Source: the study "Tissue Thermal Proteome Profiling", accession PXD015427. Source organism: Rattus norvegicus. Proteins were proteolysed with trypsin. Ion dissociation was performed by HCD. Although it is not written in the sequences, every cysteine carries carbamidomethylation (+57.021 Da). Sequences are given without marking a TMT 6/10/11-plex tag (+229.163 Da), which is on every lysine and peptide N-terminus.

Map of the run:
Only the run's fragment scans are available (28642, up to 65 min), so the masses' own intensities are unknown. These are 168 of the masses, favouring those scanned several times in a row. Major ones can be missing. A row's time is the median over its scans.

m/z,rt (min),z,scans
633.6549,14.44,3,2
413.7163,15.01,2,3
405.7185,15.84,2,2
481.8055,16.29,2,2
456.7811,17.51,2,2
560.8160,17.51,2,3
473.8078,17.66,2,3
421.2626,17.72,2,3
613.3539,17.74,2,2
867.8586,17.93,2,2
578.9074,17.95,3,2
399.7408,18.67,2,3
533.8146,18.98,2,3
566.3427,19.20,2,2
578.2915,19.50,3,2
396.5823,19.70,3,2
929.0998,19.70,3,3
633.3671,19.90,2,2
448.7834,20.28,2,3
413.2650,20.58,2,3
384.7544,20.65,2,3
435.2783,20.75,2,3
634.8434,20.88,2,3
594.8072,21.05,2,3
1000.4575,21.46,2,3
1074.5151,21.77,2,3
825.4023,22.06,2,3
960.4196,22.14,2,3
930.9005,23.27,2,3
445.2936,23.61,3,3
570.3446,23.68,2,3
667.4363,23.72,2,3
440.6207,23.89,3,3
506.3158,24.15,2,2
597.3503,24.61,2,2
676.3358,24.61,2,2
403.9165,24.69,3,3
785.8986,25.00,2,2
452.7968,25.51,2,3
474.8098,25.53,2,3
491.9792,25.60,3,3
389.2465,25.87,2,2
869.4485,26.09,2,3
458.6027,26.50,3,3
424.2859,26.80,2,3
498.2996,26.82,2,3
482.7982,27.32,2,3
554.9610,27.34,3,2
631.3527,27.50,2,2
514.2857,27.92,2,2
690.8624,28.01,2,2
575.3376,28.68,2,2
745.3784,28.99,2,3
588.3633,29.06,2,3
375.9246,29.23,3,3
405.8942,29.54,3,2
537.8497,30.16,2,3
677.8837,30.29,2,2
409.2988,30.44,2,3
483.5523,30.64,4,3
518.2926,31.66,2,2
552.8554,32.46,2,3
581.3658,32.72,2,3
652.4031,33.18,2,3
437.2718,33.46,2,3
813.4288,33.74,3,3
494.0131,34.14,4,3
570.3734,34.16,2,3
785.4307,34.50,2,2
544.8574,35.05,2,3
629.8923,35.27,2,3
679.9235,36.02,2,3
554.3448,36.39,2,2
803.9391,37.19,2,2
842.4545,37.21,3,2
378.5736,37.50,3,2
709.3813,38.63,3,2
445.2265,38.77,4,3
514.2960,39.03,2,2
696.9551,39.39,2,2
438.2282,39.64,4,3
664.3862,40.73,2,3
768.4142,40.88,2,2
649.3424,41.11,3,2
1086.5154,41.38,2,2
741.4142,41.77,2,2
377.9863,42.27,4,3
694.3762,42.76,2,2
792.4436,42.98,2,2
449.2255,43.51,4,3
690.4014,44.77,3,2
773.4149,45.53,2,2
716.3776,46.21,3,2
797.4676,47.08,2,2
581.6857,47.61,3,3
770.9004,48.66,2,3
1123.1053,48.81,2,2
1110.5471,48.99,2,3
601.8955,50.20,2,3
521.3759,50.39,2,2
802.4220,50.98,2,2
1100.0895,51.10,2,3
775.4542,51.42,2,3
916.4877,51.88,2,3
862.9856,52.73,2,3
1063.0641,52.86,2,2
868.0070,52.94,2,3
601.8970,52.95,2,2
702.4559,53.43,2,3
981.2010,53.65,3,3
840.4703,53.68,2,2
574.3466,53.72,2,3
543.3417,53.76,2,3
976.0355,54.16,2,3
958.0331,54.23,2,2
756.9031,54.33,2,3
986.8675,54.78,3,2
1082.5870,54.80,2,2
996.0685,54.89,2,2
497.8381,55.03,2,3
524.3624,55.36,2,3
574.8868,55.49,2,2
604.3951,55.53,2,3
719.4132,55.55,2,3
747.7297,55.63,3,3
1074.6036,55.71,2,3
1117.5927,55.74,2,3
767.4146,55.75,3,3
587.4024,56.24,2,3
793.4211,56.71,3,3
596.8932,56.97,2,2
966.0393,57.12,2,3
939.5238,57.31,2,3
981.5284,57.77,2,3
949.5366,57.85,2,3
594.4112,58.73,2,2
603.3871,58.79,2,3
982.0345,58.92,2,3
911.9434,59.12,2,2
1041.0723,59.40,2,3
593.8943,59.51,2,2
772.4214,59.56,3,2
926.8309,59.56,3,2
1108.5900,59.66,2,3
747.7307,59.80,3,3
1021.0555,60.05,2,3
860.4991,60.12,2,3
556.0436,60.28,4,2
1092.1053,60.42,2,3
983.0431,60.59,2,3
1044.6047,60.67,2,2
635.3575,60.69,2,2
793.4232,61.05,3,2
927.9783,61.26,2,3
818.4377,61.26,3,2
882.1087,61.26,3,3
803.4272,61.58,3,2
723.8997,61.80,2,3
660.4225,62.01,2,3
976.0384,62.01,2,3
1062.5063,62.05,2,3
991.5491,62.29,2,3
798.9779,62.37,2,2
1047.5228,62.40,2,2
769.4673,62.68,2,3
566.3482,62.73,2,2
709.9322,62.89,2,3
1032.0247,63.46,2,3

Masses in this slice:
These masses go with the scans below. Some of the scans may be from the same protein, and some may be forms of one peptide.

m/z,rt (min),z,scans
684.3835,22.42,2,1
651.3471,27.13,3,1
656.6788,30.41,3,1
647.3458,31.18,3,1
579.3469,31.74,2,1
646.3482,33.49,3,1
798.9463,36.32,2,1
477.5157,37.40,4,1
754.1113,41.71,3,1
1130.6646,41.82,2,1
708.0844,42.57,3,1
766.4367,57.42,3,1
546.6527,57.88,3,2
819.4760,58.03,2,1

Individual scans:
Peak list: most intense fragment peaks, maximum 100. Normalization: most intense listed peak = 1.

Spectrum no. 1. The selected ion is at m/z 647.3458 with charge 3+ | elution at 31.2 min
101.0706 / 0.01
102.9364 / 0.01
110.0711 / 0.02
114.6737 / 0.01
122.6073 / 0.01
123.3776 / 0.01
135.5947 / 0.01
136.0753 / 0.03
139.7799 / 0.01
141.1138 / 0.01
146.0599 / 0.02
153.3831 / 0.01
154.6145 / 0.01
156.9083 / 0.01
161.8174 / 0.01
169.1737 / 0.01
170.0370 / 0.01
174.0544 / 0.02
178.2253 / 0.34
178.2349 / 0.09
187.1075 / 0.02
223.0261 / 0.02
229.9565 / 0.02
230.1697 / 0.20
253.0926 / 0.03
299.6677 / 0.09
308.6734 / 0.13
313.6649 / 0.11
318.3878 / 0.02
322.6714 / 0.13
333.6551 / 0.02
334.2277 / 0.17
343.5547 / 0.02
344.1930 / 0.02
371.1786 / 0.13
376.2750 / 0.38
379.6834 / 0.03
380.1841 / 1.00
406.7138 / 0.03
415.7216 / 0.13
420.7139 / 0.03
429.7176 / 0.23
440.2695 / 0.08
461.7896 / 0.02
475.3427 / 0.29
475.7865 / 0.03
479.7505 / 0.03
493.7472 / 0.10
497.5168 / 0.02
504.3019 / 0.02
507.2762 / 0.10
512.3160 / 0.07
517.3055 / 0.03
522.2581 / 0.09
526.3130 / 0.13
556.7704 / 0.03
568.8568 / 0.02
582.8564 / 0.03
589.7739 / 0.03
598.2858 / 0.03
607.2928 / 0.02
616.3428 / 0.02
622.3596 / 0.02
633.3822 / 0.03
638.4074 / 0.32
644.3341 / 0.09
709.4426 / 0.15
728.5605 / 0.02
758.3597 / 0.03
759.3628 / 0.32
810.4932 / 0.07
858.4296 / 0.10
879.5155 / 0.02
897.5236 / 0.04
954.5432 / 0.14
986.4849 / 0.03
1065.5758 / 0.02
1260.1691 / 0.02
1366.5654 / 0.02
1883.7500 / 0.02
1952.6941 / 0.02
First choice: SW(kyn)HDVQGSTAYVK (prob. 0.90)
Source protein: Tumor protein D54 (Tpd52l2, Q6PCT3)
Ions assigned: 376.2750 [y(1)]; 475.3427 [y(2)]; 638.4074 [y(3)]; 709.4426 [y(4)]; 810.4932 [y(5)]; 897.5236 [y(6)]; 954.5432 [y(7)]; 507.2762 [b(2)]; 644.3341 [b(3)]; 322.6714 [b(3)²⁺]; 759.3628 [b(4)]; 380.1841 [b(4)²⁺]; 858.4296 [b(5)]; 429.7176 [b(5)²⁺]; 986.4849 [b(6)]; 493.7472 [b(6)²⁺]; 522.2581 [b(7)²⁺]; 879.5155 [y(6)-H2O]; 1065.5758 [y(8)-NH3]; 313.6649 [b(3)-H2O²⁺]; 371.1786 [b(4)-H2O²⁺]; 420.7139 [b(5)-H2O²⁺]; 556.7704 [b(8)-H2O²⁺]; 607.2928 [b(9)-H2O²⁺]; 616.3428 [a(3)]; 253.0926 [int HD]; 101.0706 [imm Q]; 110.0711 [imm H]; 136.0753 [imm Y]; 230.1697 [whole tag]

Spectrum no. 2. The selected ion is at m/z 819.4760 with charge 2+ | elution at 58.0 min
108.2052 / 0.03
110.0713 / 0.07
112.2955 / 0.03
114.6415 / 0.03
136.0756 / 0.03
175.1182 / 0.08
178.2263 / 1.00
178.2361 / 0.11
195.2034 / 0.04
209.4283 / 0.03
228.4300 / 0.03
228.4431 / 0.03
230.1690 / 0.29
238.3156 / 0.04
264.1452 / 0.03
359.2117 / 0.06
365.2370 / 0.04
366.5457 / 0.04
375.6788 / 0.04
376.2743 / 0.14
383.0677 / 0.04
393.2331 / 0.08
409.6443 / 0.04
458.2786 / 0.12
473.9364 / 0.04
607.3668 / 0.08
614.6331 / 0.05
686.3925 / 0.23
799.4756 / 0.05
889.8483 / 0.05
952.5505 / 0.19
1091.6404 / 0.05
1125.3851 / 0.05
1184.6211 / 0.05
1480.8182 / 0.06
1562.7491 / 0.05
First choice: EVLDILTAELHR (prob. 0.90)
Source protein: 2-Hydroxyacid oxidase 2 (Hao2, Q07523)
Ions assigned: 175.1182 [y(1)]; 952.5505 [y(8)]; 359.2117 [b(1)]; 458.2786 [b(2)]; 686.3925 [b(4)]; 799.4756 [b(5)]; 110.0713 [imm H]; 230.1690 [whole tag]

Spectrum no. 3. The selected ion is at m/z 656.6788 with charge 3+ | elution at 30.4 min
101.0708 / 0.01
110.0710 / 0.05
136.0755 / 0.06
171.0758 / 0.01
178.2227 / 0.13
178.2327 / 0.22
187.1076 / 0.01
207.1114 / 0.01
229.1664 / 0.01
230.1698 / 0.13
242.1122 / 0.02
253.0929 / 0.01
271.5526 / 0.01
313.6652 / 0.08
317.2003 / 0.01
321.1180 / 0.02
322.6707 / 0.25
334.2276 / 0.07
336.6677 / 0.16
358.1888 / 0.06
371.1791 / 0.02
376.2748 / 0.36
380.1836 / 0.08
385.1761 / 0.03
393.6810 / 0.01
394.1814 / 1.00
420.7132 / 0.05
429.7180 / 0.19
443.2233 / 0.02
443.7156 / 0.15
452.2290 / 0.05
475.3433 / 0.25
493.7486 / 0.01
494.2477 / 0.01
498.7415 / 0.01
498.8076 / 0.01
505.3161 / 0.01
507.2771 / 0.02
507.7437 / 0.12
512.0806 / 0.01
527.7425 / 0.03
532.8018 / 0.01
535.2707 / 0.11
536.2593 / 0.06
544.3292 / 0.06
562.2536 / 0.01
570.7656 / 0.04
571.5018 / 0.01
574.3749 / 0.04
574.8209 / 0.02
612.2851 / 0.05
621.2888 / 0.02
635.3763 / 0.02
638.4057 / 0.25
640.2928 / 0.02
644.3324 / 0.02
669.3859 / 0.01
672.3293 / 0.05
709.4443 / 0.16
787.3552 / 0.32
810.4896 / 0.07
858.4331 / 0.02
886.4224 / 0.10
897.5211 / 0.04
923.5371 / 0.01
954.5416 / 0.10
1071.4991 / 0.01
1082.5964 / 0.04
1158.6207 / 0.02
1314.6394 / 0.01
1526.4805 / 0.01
Relative to scan 1, the neutral mass is about 28.00 Da heavier. Shared peaks include scan 1's y(1), y(2), y(3), y(4), y(5), y(6) and y(7). Moved by the same mass, divided by the ion's charge: that scan's b(2) to 535.2707, b(3) to 672.3293, b(3)²⁺ to 336.6677, b(4) to 787.3552, b(4)²⁺ to 394.1814.
First choice: SW(diox)HDVQGSTAYVK (prob. 0.90)
Source protein: Tumor protein D54 (Tpd52l2, Q6PCT3)
Ions assigned: 376.2748 [y(1)]; 475.3433 [y(2)]; 638.4057 [y(3)]; 709.4443 [y(4)]; 810.4896 [y(5)]; 897.5211 [y(6)]; 954.5416 [y(7)]; 1082.5964 [y(8)]; 317.2003 [b(1)]; 535.2707 [b(2)]; 672.3293 [b(3)]; 336.6677 [b(3)²⁺]; 787.3552 [b(4)]; 394.1814 [b(4)²⁺]; 886.4224 [b(5)]; 443.7156 [b(5)²⁺]; 507.7437 [b(6)²⁺]; 1071.4991 [b(7)]; 536.2593 [b(7)²⁺]; 532.8018 [y(8)-H2O²⁺]; 385.1761 [b(4)-H2O²⁺]; 498.7415 [b(6)-H2O²⁺]; 527.7425 [b(7)-NH3²⁺]; 570.7656 [b(8)-H2O²⁺]; 621.2888 [b(9)-H2O²⁺]; 507.2771 [a(2)]; 644.3324 [a(3)]; 858.4331 [a(5)]; 253.0929 [int HD]; 101.0708 [imm Q]; 110.0710 [imm H]; 136.0755 [imm Y]; 230.1698 [whole tag]

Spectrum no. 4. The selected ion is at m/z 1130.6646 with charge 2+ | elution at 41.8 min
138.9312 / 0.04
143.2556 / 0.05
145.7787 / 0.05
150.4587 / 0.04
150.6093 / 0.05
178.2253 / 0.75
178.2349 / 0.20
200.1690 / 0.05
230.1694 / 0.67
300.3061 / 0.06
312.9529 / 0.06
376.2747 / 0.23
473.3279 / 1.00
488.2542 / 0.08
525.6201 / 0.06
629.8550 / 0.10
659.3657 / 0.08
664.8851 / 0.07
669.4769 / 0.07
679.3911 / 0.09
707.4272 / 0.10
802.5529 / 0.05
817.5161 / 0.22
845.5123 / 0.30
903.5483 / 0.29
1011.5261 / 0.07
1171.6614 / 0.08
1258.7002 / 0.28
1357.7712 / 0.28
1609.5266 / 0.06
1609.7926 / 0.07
First choice: EEKPTQSVPVSFPK (prob. 0.99)
Source protein: 2-Hydroxyacid oxidase 2 (Hao2, Q07523)
Ions assigned: 376.2747 [y(1)]; 473.3279 [y(2)]; 707.4272 [y(4)]; 903.5483 [y(6)]; 488.2542 [b(2)]; 845.5123 [b(3)]; 1171.6614 [b(6)]; 1258.7002 [b(7)]; 629.8550 [b(7)²⁺]; 1357.7712 [b(8)]; 679.3911 [b(8)²⁺]; 817.5161 [a(3)]; 230.1694 [whole tag]

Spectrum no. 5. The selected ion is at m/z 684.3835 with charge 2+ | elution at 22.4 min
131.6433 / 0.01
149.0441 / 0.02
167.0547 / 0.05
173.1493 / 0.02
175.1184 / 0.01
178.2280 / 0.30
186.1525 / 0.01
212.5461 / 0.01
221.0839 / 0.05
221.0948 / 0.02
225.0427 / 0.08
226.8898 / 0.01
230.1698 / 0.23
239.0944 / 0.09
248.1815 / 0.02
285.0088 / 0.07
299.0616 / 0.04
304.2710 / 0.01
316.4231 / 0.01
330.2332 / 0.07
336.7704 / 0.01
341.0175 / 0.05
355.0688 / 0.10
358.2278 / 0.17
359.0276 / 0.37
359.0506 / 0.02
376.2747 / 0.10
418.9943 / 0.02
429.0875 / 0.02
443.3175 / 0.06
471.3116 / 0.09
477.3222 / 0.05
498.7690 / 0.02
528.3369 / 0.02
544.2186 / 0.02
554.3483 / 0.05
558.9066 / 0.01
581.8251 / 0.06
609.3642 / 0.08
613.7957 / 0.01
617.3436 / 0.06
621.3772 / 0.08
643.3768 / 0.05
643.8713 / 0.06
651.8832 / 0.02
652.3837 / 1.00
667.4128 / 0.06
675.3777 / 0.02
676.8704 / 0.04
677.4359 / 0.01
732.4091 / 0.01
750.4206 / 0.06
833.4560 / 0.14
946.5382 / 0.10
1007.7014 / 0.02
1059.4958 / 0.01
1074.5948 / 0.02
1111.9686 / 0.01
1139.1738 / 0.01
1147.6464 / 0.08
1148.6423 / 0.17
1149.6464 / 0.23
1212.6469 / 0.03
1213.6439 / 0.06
First choice: QLM(ox)EGSTK (prob. 0.90)
Source protein: 3-hydroxyisobutyryl-CoA hydrolase, mitochondrial (Hibch, Q5XIE6)
Ions assigned: 376.2747 [y(1)]; 477.3222 [y(2)]; 621.3772 [y(4)]; 750.4206 [y(5)]; 358.2278 [b(1)]; 471.3116 [b(2)]; 732.4091 [y(5)-H2O]; 833.4560 [y(6)-CH4SO]; 946.5382 [y(7)-CH4SO]; 554.3483 [b(3)-CH4SO]; 330.2332 [a(1)]; 443.3175 [a(2)]; 652.3837 [precursor-CH4SO²⁺]; 675.3777 [precursor-H2O²⁺]; 230.1698 [whole tag]

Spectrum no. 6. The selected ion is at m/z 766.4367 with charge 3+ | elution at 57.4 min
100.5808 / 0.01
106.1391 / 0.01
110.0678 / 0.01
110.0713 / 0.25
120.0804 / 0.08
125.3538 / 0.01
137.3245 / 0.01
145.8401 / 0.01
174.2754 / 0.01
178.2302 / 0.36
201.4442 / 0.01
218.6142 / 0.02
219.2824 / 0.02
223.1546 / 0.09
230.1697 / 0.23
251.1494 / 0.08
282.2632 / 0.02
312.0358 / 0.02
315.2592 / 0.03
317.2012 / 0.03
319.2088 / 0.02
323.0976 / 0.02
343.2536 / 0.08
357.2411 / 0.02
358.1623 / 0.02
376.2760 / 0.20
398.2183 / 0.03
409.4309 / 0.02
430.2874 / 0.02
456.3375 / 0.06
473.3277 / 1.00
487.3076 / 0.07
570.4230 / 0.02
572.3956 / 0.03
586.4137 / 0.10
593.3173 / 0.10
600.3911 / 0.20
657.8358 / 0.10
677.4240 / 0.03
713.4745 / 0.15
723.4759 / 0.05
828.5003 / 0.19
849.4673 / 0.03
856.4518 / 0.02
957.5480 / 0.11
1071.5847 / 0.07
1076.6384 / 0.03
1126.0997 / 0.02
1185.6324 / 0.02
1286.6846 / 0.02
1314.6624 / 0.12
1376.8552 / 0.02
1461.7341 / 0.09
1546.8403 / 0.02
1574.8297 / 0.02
First choice: SIGILDENNEFLHIPK (prob. 0.99)
Source protein: Beta-galactosidase-1-like protein 3 (Glb1l3, Q5XIL5)
Ions assigned: 376.2760 [y(1)]; 473.3277 [y(2)]; 586.4137 [y(3)]; 723.4759 [y(4)]; 849.4673 [y(12)²⁺]; 317.2012 [b(1)]; 430.2874 [b(2)]; 487.3076 [b(3)]; 600.3911 [b(4)]; 713.4745 [b(5)]; 828.5003 [b(6)]; 957.5480 [b(7)]; 1071.5847 [b(8)]; 1185.6324 [b(9)]; 1314.6624 [b(10)]; 1461.7341 [b(11)]; 1574.8297 [b(12)]; 856.4518 [b(13)²⁺]; 572.3956 [a(4)]; 1286.6846 [a(10)]; 1546.8403 [a(12)]; 223.1546 [int LH-CO]; 251.1494 [int LH]; 358.1623 [int LDE]; 398.2183 [int FLH]; 110.0713 [imm H]; 120.0804 [imm F]; 230.1697 [whole tag]

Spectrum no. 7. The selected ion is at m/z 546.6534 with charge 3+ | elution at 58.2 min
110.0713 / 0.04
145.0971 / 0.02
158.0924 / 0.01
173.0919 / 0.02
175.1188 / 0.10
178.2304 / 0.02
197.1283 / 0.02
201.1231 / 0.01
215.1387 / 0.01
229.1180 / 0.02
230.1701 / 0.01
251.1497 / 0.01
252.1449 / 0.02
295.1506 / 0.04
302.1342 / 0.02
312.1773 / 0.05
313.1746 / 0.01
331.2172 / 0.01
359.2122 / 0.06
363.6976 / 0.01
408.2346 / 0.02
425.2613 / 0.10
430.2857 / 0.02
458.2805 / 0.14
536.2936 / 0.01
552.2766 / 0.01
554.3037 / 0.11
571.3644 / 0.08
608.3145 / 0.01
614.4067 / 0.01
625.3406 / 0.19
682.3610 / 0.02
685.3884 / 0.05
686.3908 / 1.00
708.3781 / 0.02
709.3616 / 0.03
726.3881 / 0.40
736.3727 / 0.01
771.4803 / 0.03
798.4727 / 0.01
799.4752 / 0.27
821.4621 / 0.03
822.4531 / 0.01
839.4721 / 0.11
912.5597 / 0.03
The same neutral mass as scan 2, at another charge and at about the same time. Shared peaks include scan 2's b(1), b(2), b(4), b(5) and y(1).
First choice: EVLDILTAELHR (prob. 0.99)
Source protein: 2-Hydroxyacid oxidase 2 (Hao2, Q07523)
Ions assigned: 175.1188 [y(1)]; 312.1773 [y(2)]; 425.2613 [y(3)]; 554.3037 [y(4)]; 625.3406 [y(5)]; 313.1746 [y(5)²⁺]; 726.3881 [y(6)]; 363.6976 [y(6)²⁺]; 839.4721 [y(7)]; 359.2122 [b(1)]; 458.2805 [b(2)]; 571.3644 [b(3)]; 686.3908 [b(4)]; 799.4752 [b(5)]; 912.5597 [b(6)]; 158.0924 [y(1)-NH3]; 295.1506 [y(2)-NH3]; 408.2346 [y(3)-NH3]; 536.2936 [y(4)-H2O]; 608.3145 [y(5)-NH3]; 708.3781 [y(6)-H2O]; 709.3616 [y(6)-NH3]; 821.4621 [y(7)-H2O]; 822.4531 [y(7)-NH3]; 331.2172 [a(1)]; 430.2857 [a(2)]; 771.4803 [a(5)]; 145.0971 [int TA-CO]; 173.0919 [int TA]; 197.1283 [int LT-H2O]; 201.1231 [int LD-CO]; 215.1387 [int LT]; 229.1180 [int LD]; 251.1497 [int LH]; 302.1342 [int TAE]; 110.0713 [imm H]; 230.1701 [whole tag]

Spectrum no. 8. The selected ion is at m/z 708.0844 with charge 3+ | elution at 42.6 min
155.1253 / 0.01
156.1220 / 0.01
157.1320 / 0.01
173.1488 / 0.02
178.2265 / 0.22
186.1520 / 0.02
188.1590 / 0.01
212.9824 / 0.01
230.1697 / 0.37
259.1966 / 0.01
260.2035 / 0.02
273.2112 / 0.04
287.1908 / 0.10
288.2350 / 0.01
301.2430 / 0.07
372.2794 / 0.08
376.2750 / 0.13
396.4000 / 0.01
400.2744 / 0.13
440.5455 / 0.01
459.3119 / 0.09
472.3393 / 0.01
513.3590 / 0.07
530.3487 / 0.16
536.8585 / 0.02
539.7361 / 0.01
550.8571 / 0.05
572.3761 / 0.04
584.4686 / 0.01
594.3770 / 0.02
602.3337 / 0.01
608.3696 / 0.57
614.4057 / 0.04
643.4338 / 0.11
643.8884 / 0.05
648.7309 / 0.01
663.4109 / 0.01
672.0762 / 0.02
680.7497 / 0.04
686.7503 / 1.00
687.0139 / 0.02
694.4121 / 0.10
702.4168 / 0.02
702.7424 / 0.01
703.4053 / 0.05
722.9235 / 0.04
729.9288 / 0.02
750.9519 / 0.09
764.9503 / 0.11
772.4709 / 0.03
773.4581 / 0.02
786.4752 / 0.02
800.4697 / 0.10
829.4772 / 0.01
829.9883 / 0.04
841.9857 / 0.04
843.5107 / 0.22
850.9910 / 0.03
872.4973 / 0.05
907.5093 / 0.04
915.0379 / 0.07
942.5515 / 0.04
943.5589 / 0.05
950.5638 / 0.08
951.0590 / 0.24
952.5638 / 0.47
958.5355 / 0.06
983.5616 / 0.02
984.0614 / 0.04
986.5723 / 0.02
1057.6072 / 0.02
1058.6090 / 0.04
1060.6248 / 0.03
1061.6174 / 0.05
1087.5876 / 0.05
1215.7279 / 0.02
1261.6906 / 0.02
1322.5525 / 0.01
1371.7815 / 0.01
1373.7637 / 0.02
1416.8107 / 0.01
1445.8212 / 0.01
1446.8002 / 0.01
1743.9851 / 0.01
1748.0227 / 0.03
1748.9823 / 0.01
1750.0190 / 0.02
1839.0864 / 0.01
First choice: GILTKEDAELAM(ox)K (prob. 0.99)
Source protein: 2-Hydroxyacid oxidase 2 (Hao2, Q07523)
Ions assigned: 376.2750 [y(1)]; 907.5093 [y(6)]; 287.1908 [b(1)]; 400.2744 [b(2)]; 513.3590 [b(3)]; 614.4057 [b(4)]; 550.8571 [b(6)²⁺]; 1215.7279 [b(7)]; 608.3696 [b(7)²⁺]; 643.8884 [b(8)²⁺]; 764.9503 [b(10)²⁺]; 800.4697 [b(11)²⁺]; 459.3119 [y(2)-CH4SO]; 530.3487 [y(3)-CH4SO]; 643.4338 [y(4)-CH4SO]; 772.4709 [y(5)-CH4SO]; 843.5107 [y(6)-CH4SO]; 958.5355 [y(7)-CH4SO]; 1087.5876 [y(8)-CH4SO]; 259.1966 [a(1)]; 372.2794 [a(2)]; 686.7503 [precursor-CH4SO³⁺]; 1061.6174 [precursor²⁺]; 602.3337 [int KED]; 230.1697 [whole tag]

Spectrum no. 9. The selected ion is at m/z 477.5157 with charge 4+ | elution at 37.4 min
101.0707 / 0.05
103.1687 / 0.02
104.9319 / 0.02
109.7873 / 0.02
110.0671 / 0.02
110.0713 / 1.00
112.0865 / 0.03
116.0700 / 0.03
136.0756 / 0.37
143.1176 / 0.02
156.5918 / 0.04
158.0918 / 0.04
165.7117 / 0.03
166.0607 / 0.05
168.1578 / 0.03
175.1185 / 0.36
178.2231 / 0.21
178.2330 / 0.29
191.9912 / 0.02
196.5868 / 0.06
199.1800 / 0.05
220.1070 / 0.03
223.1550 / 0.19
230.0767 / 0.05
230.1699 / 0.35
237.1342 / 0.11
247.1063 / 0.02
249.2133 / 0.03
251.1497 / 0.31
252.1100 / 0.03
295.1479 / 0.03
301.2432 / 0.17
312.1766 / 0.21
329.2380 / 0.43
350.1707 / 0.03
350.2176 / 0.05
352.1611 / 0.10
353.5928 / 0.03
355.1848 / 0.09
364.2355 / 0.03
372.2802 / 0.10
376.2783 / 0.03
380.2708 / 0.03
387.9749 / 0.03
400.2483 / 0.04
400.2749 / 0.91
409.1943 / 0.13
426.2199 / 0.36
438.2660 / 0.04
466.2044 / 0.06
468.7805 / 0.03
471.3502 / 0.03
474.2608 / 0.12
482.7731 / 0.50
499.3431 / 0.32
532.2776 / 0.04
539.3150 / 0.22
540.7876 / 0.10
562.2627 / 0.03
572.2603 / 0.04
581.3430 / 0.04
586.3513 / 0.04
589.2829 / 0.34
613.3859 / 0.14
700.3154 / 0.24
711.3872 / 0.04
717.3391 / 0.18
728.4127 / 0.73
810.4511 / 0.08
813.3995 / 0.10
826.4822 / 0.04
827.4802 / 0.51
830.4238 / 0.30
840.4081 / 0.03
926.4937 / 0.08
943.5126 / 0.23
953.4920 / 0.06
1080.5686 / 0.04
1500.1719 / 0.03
First choice: VAVNDVHLLQYNHR (prob. 0.99)
Source protein: Galectin-3 (Lgals3, P08699)
Ions assigned: 175.1185 [y(1)]; 312.1766 [y(2)]; 156.5918 [y(2)²⁺]; 426.2199 [y(3)]; 589.2829 [y(4)]; 295.1479 [y(4)²⁺]; 717.3391 [y(5)]; 830.4238 [y(6)]; 943.5126 [y(7)]; 1080.5686 [y(8)]; 540.7876 [y(8)²⁺]; 329.2380 [b(1)]; 400.2749 [b(2)]; 499.3431 [b(3)]; 613.3859 [b(4)]; 728.4127 [b(5)]; 827.4802 [b(6)]; 482.7731 [b(7)²⁺]; 539.3150 [b(8)²⁺]; 158.0918 [y(1)-NH3]; 409.1943 [y(3)-NH3]; 572.2603 [y(4)-NH3]; 700.3154 [y(5)-NH3]; 813.3995 [y(6)-NH3]; 532.2776 [y(8)-NH3²⁺]; 711.3872 [b(5)-NH3]; 810.4511 [b(6)-NH3]; 474.2608 [b(7)-NH3²⁺]; 301.2432 [a(1)]; 372.2802 [a(2)]; 471.3502 [a(3)]; 223.1550 [int HL-CO]; 230.0767 [int ND]; 237.1342 [int VH]; 251.1497 [int HL]; 252.1100 [int NH]; 350.2176 [int VHL]; 352.1611 [int DVH]; 364.2355 [int HLL]; 466.2044 [int NDVH]; 101.0707 [imm Q]; 110.0713 [imm H]; 112.0865 [imm R-NH3]; 136.0756 [imm Y]; 230.1699 [whole tag]

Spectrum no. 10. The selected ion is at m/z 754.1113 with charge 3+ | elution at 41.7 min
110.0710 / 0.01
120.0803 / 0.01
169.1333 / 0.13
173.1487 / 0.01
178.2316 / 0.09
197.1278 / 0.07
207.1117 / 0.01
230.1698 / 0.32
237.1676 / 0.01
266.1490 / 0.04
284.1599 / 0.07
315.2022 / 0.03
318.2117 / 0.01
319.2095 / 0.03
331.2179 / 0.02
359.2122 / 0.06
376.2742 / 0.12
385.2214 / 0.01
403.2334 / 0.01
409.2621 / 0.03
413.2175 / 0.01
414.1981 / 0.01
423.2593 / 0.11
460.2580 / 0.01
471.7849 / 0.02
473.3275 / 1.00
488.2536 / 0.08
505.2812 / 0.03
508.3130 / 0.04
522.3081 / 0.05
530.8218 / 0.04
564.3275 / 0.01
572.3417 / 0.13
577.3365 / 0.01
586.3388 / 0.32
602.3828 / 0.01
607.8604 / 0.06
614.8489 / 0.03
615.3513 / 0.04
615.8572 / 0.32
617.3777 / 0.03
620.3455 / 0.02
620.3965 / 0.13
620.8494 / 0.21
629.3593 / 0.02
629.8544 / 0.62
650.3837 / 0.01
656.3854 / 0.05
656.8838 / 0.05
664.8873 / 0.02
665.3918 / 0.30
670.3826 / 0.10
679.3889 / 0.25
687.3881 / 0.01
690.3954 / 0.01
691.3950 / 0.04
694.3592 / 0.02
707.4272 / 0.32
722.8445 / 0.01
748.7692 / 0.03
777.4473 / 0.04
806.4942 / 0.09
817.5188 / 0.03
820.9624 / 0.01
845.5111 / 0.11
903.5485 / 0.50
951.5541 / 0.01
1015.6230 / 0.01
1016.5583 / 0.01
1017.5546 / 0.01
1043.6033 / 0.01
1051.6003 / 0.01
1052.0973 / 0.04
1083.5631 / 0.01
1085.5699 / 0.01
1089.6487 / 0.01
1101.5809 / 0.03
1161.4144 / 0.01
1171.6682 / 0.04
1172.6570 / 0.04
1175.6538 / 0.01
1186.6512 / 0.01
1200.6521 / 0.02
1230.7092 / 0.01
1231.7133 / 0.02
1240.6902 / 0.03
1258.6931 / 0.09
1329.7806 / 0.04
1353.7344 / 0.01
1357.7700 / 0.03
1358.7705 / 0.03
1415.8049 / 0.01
The same neutral mass as scan 4, at another charge and at about the same time. The peaks in common include that scan's b(7), b(7)²⁺, b(8), b(8)²⁺, y(1), y(2), y(4) and y(6).
First choice: EEKPTQSVPVSFPK (prob. 0.99)
Source protein: 2-Hydroxyacid oxidase 2 (Hao2, Q07523)
Ions assigned: 376.2742 [y(1)]; 473.3275 [y(2)]; 237.1676 [y(2)²⁺]; 620.3965 [y(3)]; 707.4272 [y(4)]; 806.4942 [y(5)]; 903.5485 [y(6)]; 1089.6487 [y(8)]; 1415.8049 [y(11)]; 951.5541 [y(13)²⁺]; 359.2122 [b(1)]; 488.2536 [b(2)]; 845.5111 [b(3)]; 423.2593 [b(3)²⁺]; 471.7849 [b(4)²⁺]; 1043.6033 [b(5)]; 522.3081 [b(5)²⁺]; 1171.6682 [b(6)]; 586.3388 [b(6)²⁺]; 1258.6931 [b(7)]; 629.8544 [b(7)²⁺]; 1357.7700 [b(8)]; 679.3889 [b(8)²⁺]; 777.4473 [b(10)²⁺]; 820.9624 [b(11)²⁺]; 602.3828 [y(3)-H2O]; 690.3954 [y(4)-NH3]; 577.3365 [b(6)-H2O²⁺]; 1240.6902 [b(7)-H2O]; 620.8494 [b(7)-H2O²⁺]; 670.3826 [b(8)-H2O²⁺]; 331.2179 [a(1)]; 460.2580 [a(2)]; 817.5188 [a(3)]; 1015.6230 [a(5)]; 1230.7092 [a(7)]; 1329.7806 [a(8)]; 169.1333 [int VP-CO]; 197.1278 [int VP]; 266.1490 [int SVP-H2O]; 284.1599 [int SVP]; 414.1981 [int PTQS]; 120.0803 [imm F]; 230.1698 [whole tag]; 1231.7133 [a(7) iso1]; 1358.7705 [b(8) iso1]

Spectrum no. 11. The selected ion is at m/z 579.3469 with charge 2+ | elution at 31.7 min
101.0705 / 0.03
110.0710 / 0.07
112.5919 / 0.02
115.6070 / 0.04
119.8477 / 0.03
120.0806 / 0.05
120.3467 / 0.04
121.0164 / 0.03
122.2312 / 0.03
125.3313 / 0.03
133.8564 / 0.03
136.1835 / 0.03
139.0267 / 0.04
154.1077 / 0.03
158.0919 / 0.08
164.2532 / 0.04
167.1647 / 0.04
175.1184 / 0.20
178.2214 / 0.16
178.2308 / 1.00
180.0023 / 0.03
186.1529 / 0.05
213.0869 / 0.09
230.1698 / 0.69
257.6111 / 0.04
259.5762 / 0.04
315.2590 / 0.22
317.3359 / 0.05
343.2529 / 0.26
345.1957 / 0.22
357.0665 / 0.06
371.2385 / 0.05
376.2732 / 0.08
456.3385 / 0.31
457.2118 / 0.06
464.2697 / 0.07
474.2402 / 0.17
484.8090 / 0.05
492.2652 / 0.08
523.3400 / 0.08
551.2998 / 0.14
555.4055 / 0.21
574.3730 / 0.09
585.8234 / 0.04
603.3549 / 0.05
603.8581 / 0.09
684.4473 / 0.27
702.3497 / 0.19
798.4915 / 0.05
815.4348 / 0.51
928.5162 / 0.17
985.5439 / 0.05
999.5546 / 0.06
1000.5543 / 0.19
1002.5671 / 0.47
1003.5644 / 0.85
First choice: ILVENQGR (prob. 0.99)
Source protein: Beta-galactosidase-1-like protein 3 (Glb1l3, Q5XIL5)
Ions assigned: 175.1184 [y(1)]; 474.2402 [y(4)]; 702.3497 [y(6)]; 815.4348 [y(7)]; 343.2529 [b(1)]; 456.3385 [b(2)]; 555.4055 [b(3)]; 684.4473 [b(4)]; 798.4915 [b(5)]; 158.0919 [y(1)-NH3]; 457.2118 [y(4)-NH3]; 315.2590 [a(1)]; 101.0705 [imm Q]; 230.1698 [whole tag]

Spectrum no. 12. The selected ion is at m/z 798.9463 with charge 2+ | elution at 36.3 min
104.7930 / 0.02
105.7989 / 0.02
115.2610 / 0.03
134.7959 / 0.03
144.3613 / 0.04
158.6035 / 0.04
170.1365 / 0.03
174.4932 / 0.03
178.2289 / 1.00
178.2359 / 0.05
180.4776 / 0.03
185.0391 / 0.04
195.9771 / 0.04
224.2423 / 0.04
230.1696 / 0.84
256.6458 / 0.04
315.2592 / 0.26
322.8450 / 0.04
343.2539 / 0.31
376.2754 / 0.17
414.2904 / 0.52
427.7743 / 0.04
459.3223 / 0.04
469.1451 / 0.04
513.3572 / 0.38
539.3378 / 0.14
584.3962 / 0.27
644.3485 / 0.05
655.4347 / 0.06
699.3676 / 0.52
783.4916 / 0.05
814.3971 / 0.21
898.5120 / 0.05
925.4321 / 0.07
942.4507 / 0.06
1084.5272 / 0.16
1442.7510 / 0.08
First choice: IAVAAQN(deam)CYK (prob. 0.99)
Source protein: Triosephosphate isomerase (Tpi1, P48500)
Ions assigned: 376.2754 [y(1)]; 539.3378 [y(2)]; 699.3676 [y(3)]; 814.3971 [y(4)]; 942.4507 [y(5)]; 1084.5272 [y(7)]; 343.2539 [b(1)]; 414.2904 [b(2)]; 513.3572 [b(3)]; 584.3962 [b(4)]; 655.4347 [b(5)]; 783.4916 [b(6)]; 898.5120 [b(7)]; 925.4321 [y(5)-NH3]; 315.2592 [a(1)]; 230.1696 [whole tag]

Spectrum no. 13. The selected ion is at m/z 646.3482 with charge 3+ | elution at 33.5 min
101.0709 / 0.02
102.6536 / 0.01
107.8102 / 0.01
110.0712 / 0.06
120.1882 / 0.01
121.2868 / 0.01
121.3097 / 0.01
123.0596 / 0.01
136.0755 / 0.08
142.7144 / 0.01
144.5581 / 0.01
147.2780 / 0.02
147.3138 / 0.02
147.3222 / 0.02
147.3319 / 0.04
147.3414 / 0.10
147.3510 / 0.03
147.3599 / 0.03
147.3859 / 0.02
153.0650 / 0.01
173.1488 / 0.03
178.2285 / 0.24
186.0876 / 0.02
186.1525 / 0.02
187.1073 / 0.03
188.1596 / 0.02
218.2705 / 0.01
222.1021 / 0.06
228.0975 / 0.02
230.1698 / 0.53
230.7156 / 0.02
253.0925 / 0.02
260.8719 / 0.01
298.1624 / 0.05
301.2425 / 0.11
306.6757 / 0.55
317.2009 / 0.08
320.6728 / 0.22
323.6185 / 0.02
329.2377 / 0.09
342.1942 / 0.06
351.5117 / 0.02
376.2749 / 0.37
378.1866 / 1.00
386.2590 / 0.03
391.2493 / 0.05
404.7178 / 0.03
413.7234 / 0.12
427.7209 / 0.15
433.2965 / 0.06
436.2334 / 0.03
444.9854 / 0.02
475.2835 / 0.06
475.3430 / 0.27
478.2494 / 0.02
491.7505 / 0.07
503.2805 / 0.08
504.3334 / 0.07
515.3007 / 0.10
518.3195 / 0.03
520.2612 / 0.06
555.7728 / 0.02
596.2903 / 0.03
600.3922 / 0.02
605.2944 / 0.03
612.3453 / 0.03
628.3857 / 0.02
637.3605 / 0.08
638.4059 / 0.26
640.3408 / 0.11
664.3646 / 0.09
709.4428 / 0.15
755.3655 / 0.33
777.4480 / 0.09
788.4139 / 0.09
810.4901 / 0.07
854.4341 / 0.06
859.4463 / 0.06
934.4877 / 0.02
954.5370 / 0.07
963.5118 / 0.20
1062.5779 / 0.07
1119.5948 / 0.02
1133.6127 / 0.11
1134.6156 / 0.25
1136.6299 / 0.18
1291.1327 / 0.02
First choice: SWHDVQGSTAYVK at M+1 (prob. 0.99)
Source protein: Tumor protein D54 (Tpd52l2, Q6PCT3)
Ions assigned: 376.2749 [y(1)]; 475.3430 [y(2)]; 638.4059 [y(3)]; 709.4428 [y(4)]; 810.4901 [y(5)]; 954.5370 [y(7)]; 317.2009 [b(1)]; 503.2805 [b(2)]; 640.3408 [b(3)]; 320.6728 [b(3)²⁺]; 755.3655 [b(4)]; 378.1866 [b(4)²⁺]; 854.4341 [b(5)]; 427.7209 [b(5)²⁺]; 491.7505 [b(6)²⁺]; 520.2612 [b(7)²⁺]; 605.2944 [b(9)-H2O²⁺]; 475.2835 [a(2)]; 612.3453 [a(3)]; 186.0876 [int QG]; 253.0925 [int HD]; 101.0709 [imm Q]; 110.0712 [imm H]; 136.0755 [imm Y]; 230.1698 [whole tag]

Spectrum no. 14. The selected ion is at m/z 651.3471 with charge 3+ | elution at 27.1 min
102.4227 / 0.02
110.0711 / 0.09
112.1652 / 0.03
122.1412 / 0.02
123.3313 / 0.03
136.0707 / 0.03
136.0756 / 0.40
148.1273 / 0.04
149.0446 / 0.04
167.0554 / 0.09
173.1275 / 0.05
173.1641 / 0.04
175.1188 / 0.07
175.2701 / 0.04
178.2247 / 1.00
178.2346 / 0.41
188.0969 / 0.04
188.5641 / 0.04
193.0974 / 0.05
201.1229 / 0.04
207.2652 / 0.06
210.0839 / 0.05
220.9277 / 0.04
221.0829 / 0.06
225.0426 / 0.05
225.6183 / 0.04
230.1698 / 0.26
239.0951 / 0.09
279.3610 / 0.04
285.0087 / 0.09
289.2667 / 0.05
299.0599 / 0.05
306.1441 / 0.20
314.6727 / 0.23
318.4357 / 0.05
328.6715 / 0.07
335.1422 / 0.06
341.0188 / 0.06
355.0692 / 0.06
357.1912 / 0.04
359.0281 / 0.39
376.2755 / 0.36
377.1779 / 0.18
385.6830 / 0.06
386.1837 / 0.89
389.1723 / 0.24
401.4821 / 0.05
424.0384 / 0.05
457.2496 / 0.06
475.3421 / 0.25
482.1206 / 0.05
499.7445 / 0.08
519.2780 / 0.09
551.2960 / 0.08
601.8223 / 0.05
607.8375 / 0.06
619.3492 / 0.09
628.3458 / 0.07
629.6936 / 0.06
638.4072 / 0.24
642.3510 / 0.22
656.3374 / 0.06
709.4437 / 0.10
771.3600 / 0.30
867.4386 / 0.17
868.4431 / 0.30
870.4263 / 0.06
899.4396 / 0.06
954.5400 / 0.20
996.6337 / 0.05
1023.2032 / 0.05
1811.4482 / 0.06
Compared with scan 1, the neutral mass is about 12.00 Da heavier. Recurring here: that scan's y(1), y(2), y(3), y(4) and y(7). Shifted by that mass, divided by the ion's charge: scan 1's b(2) to 519.2780, b(3) to 656.3374, b(3)²⁺ to 328.6715, b(4) to 771.3600, b(4)²⁺ to 386.1837.
First choice: SW(ox)HDVQGSTAYVK (prob. 0.70)
Source protein: Tumor protein D54 (Tpd52l2, Q6PCT3), if the peptide is right
Ions assigned: 376.2755 [y(1)]; 475.3421 [y(2)]; 638.4072 [y(3)]; 709.4437 [y(4)]; 954.5400 [y(7)]; 519.2780 [b(2)]; 656.3374 [b(3)]; 328.6715 [b(3)²⁺]; 771.3600 [b(4)]; 386.1837 [b(4)²⁺]; 870.4263 [b(5)]; 499.7445 [b(6)²⁺]; 377.1779 [b(4)-H2O²⁺]; 628.3458 [a(3)]; 110.0711 [imm H]; 136.0756 [imm Y]; 230.1698 [whole tag]

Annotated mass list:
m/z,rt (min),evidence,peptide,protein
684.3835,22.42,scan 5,QLM(ox)EGSTK,Hibch
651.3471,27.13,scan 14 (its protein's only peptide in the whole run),SW(ox)HDVQGSTAYVK (uncertain),"Tpd52l2, if the peptide is right (rests on one peptide)"
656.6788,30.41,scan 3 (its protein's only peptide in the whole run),SW(diox)HDVQGSTAYVK,Tpd52l2 (rests on one peptide)
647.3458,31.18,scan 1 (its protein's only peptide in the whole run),SW(kyn)HDVQGSTAYVK,Tpd52l2 (rests on one peptide)
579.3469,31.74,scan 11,ILVENQGR,Glb1l3
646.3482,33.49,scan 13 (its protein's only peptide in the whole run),SWHDVQGSTAYVK at M+1,Tpd52l2 (rests on one peptide)
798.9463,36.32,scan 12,IAVAAQN(deam)CYK,Tpi1
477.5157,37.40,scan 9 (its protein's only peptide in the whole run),VAVNDVHLLQYNHR,Lgals3 (rests on one peptide)
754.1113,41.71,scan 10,EEKPTQSVPVSFPK,Hao2
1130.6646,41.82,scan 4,EEKPTQSVPVSFPK,Hao2
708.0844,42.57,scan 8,GILTKEDAELAM(ox)K,Hao2
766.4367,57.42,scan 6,SIGILDENNEFLHIPK,Glb1l3
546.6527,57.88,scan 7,EVLDILTAELHR,Hao2
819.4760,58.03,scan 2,EVLDILTAELHR,Hao2

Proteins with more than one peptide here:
- Scans 2, 4, 7, 8 and 10: 3 peptides of 2-Hydroxyacid oxidase 2 (Hao2, Q07523). These scans cover residues 189-202, 225-237 and 319-330 of its 353 residues.
- Scans 6 and 11: 2 peptides of Beta-galactosidase-1-like protein 3 (Glb1l3, Q5XIL5). These scans cover residues 459-474 and 483-490 of its 631 residues.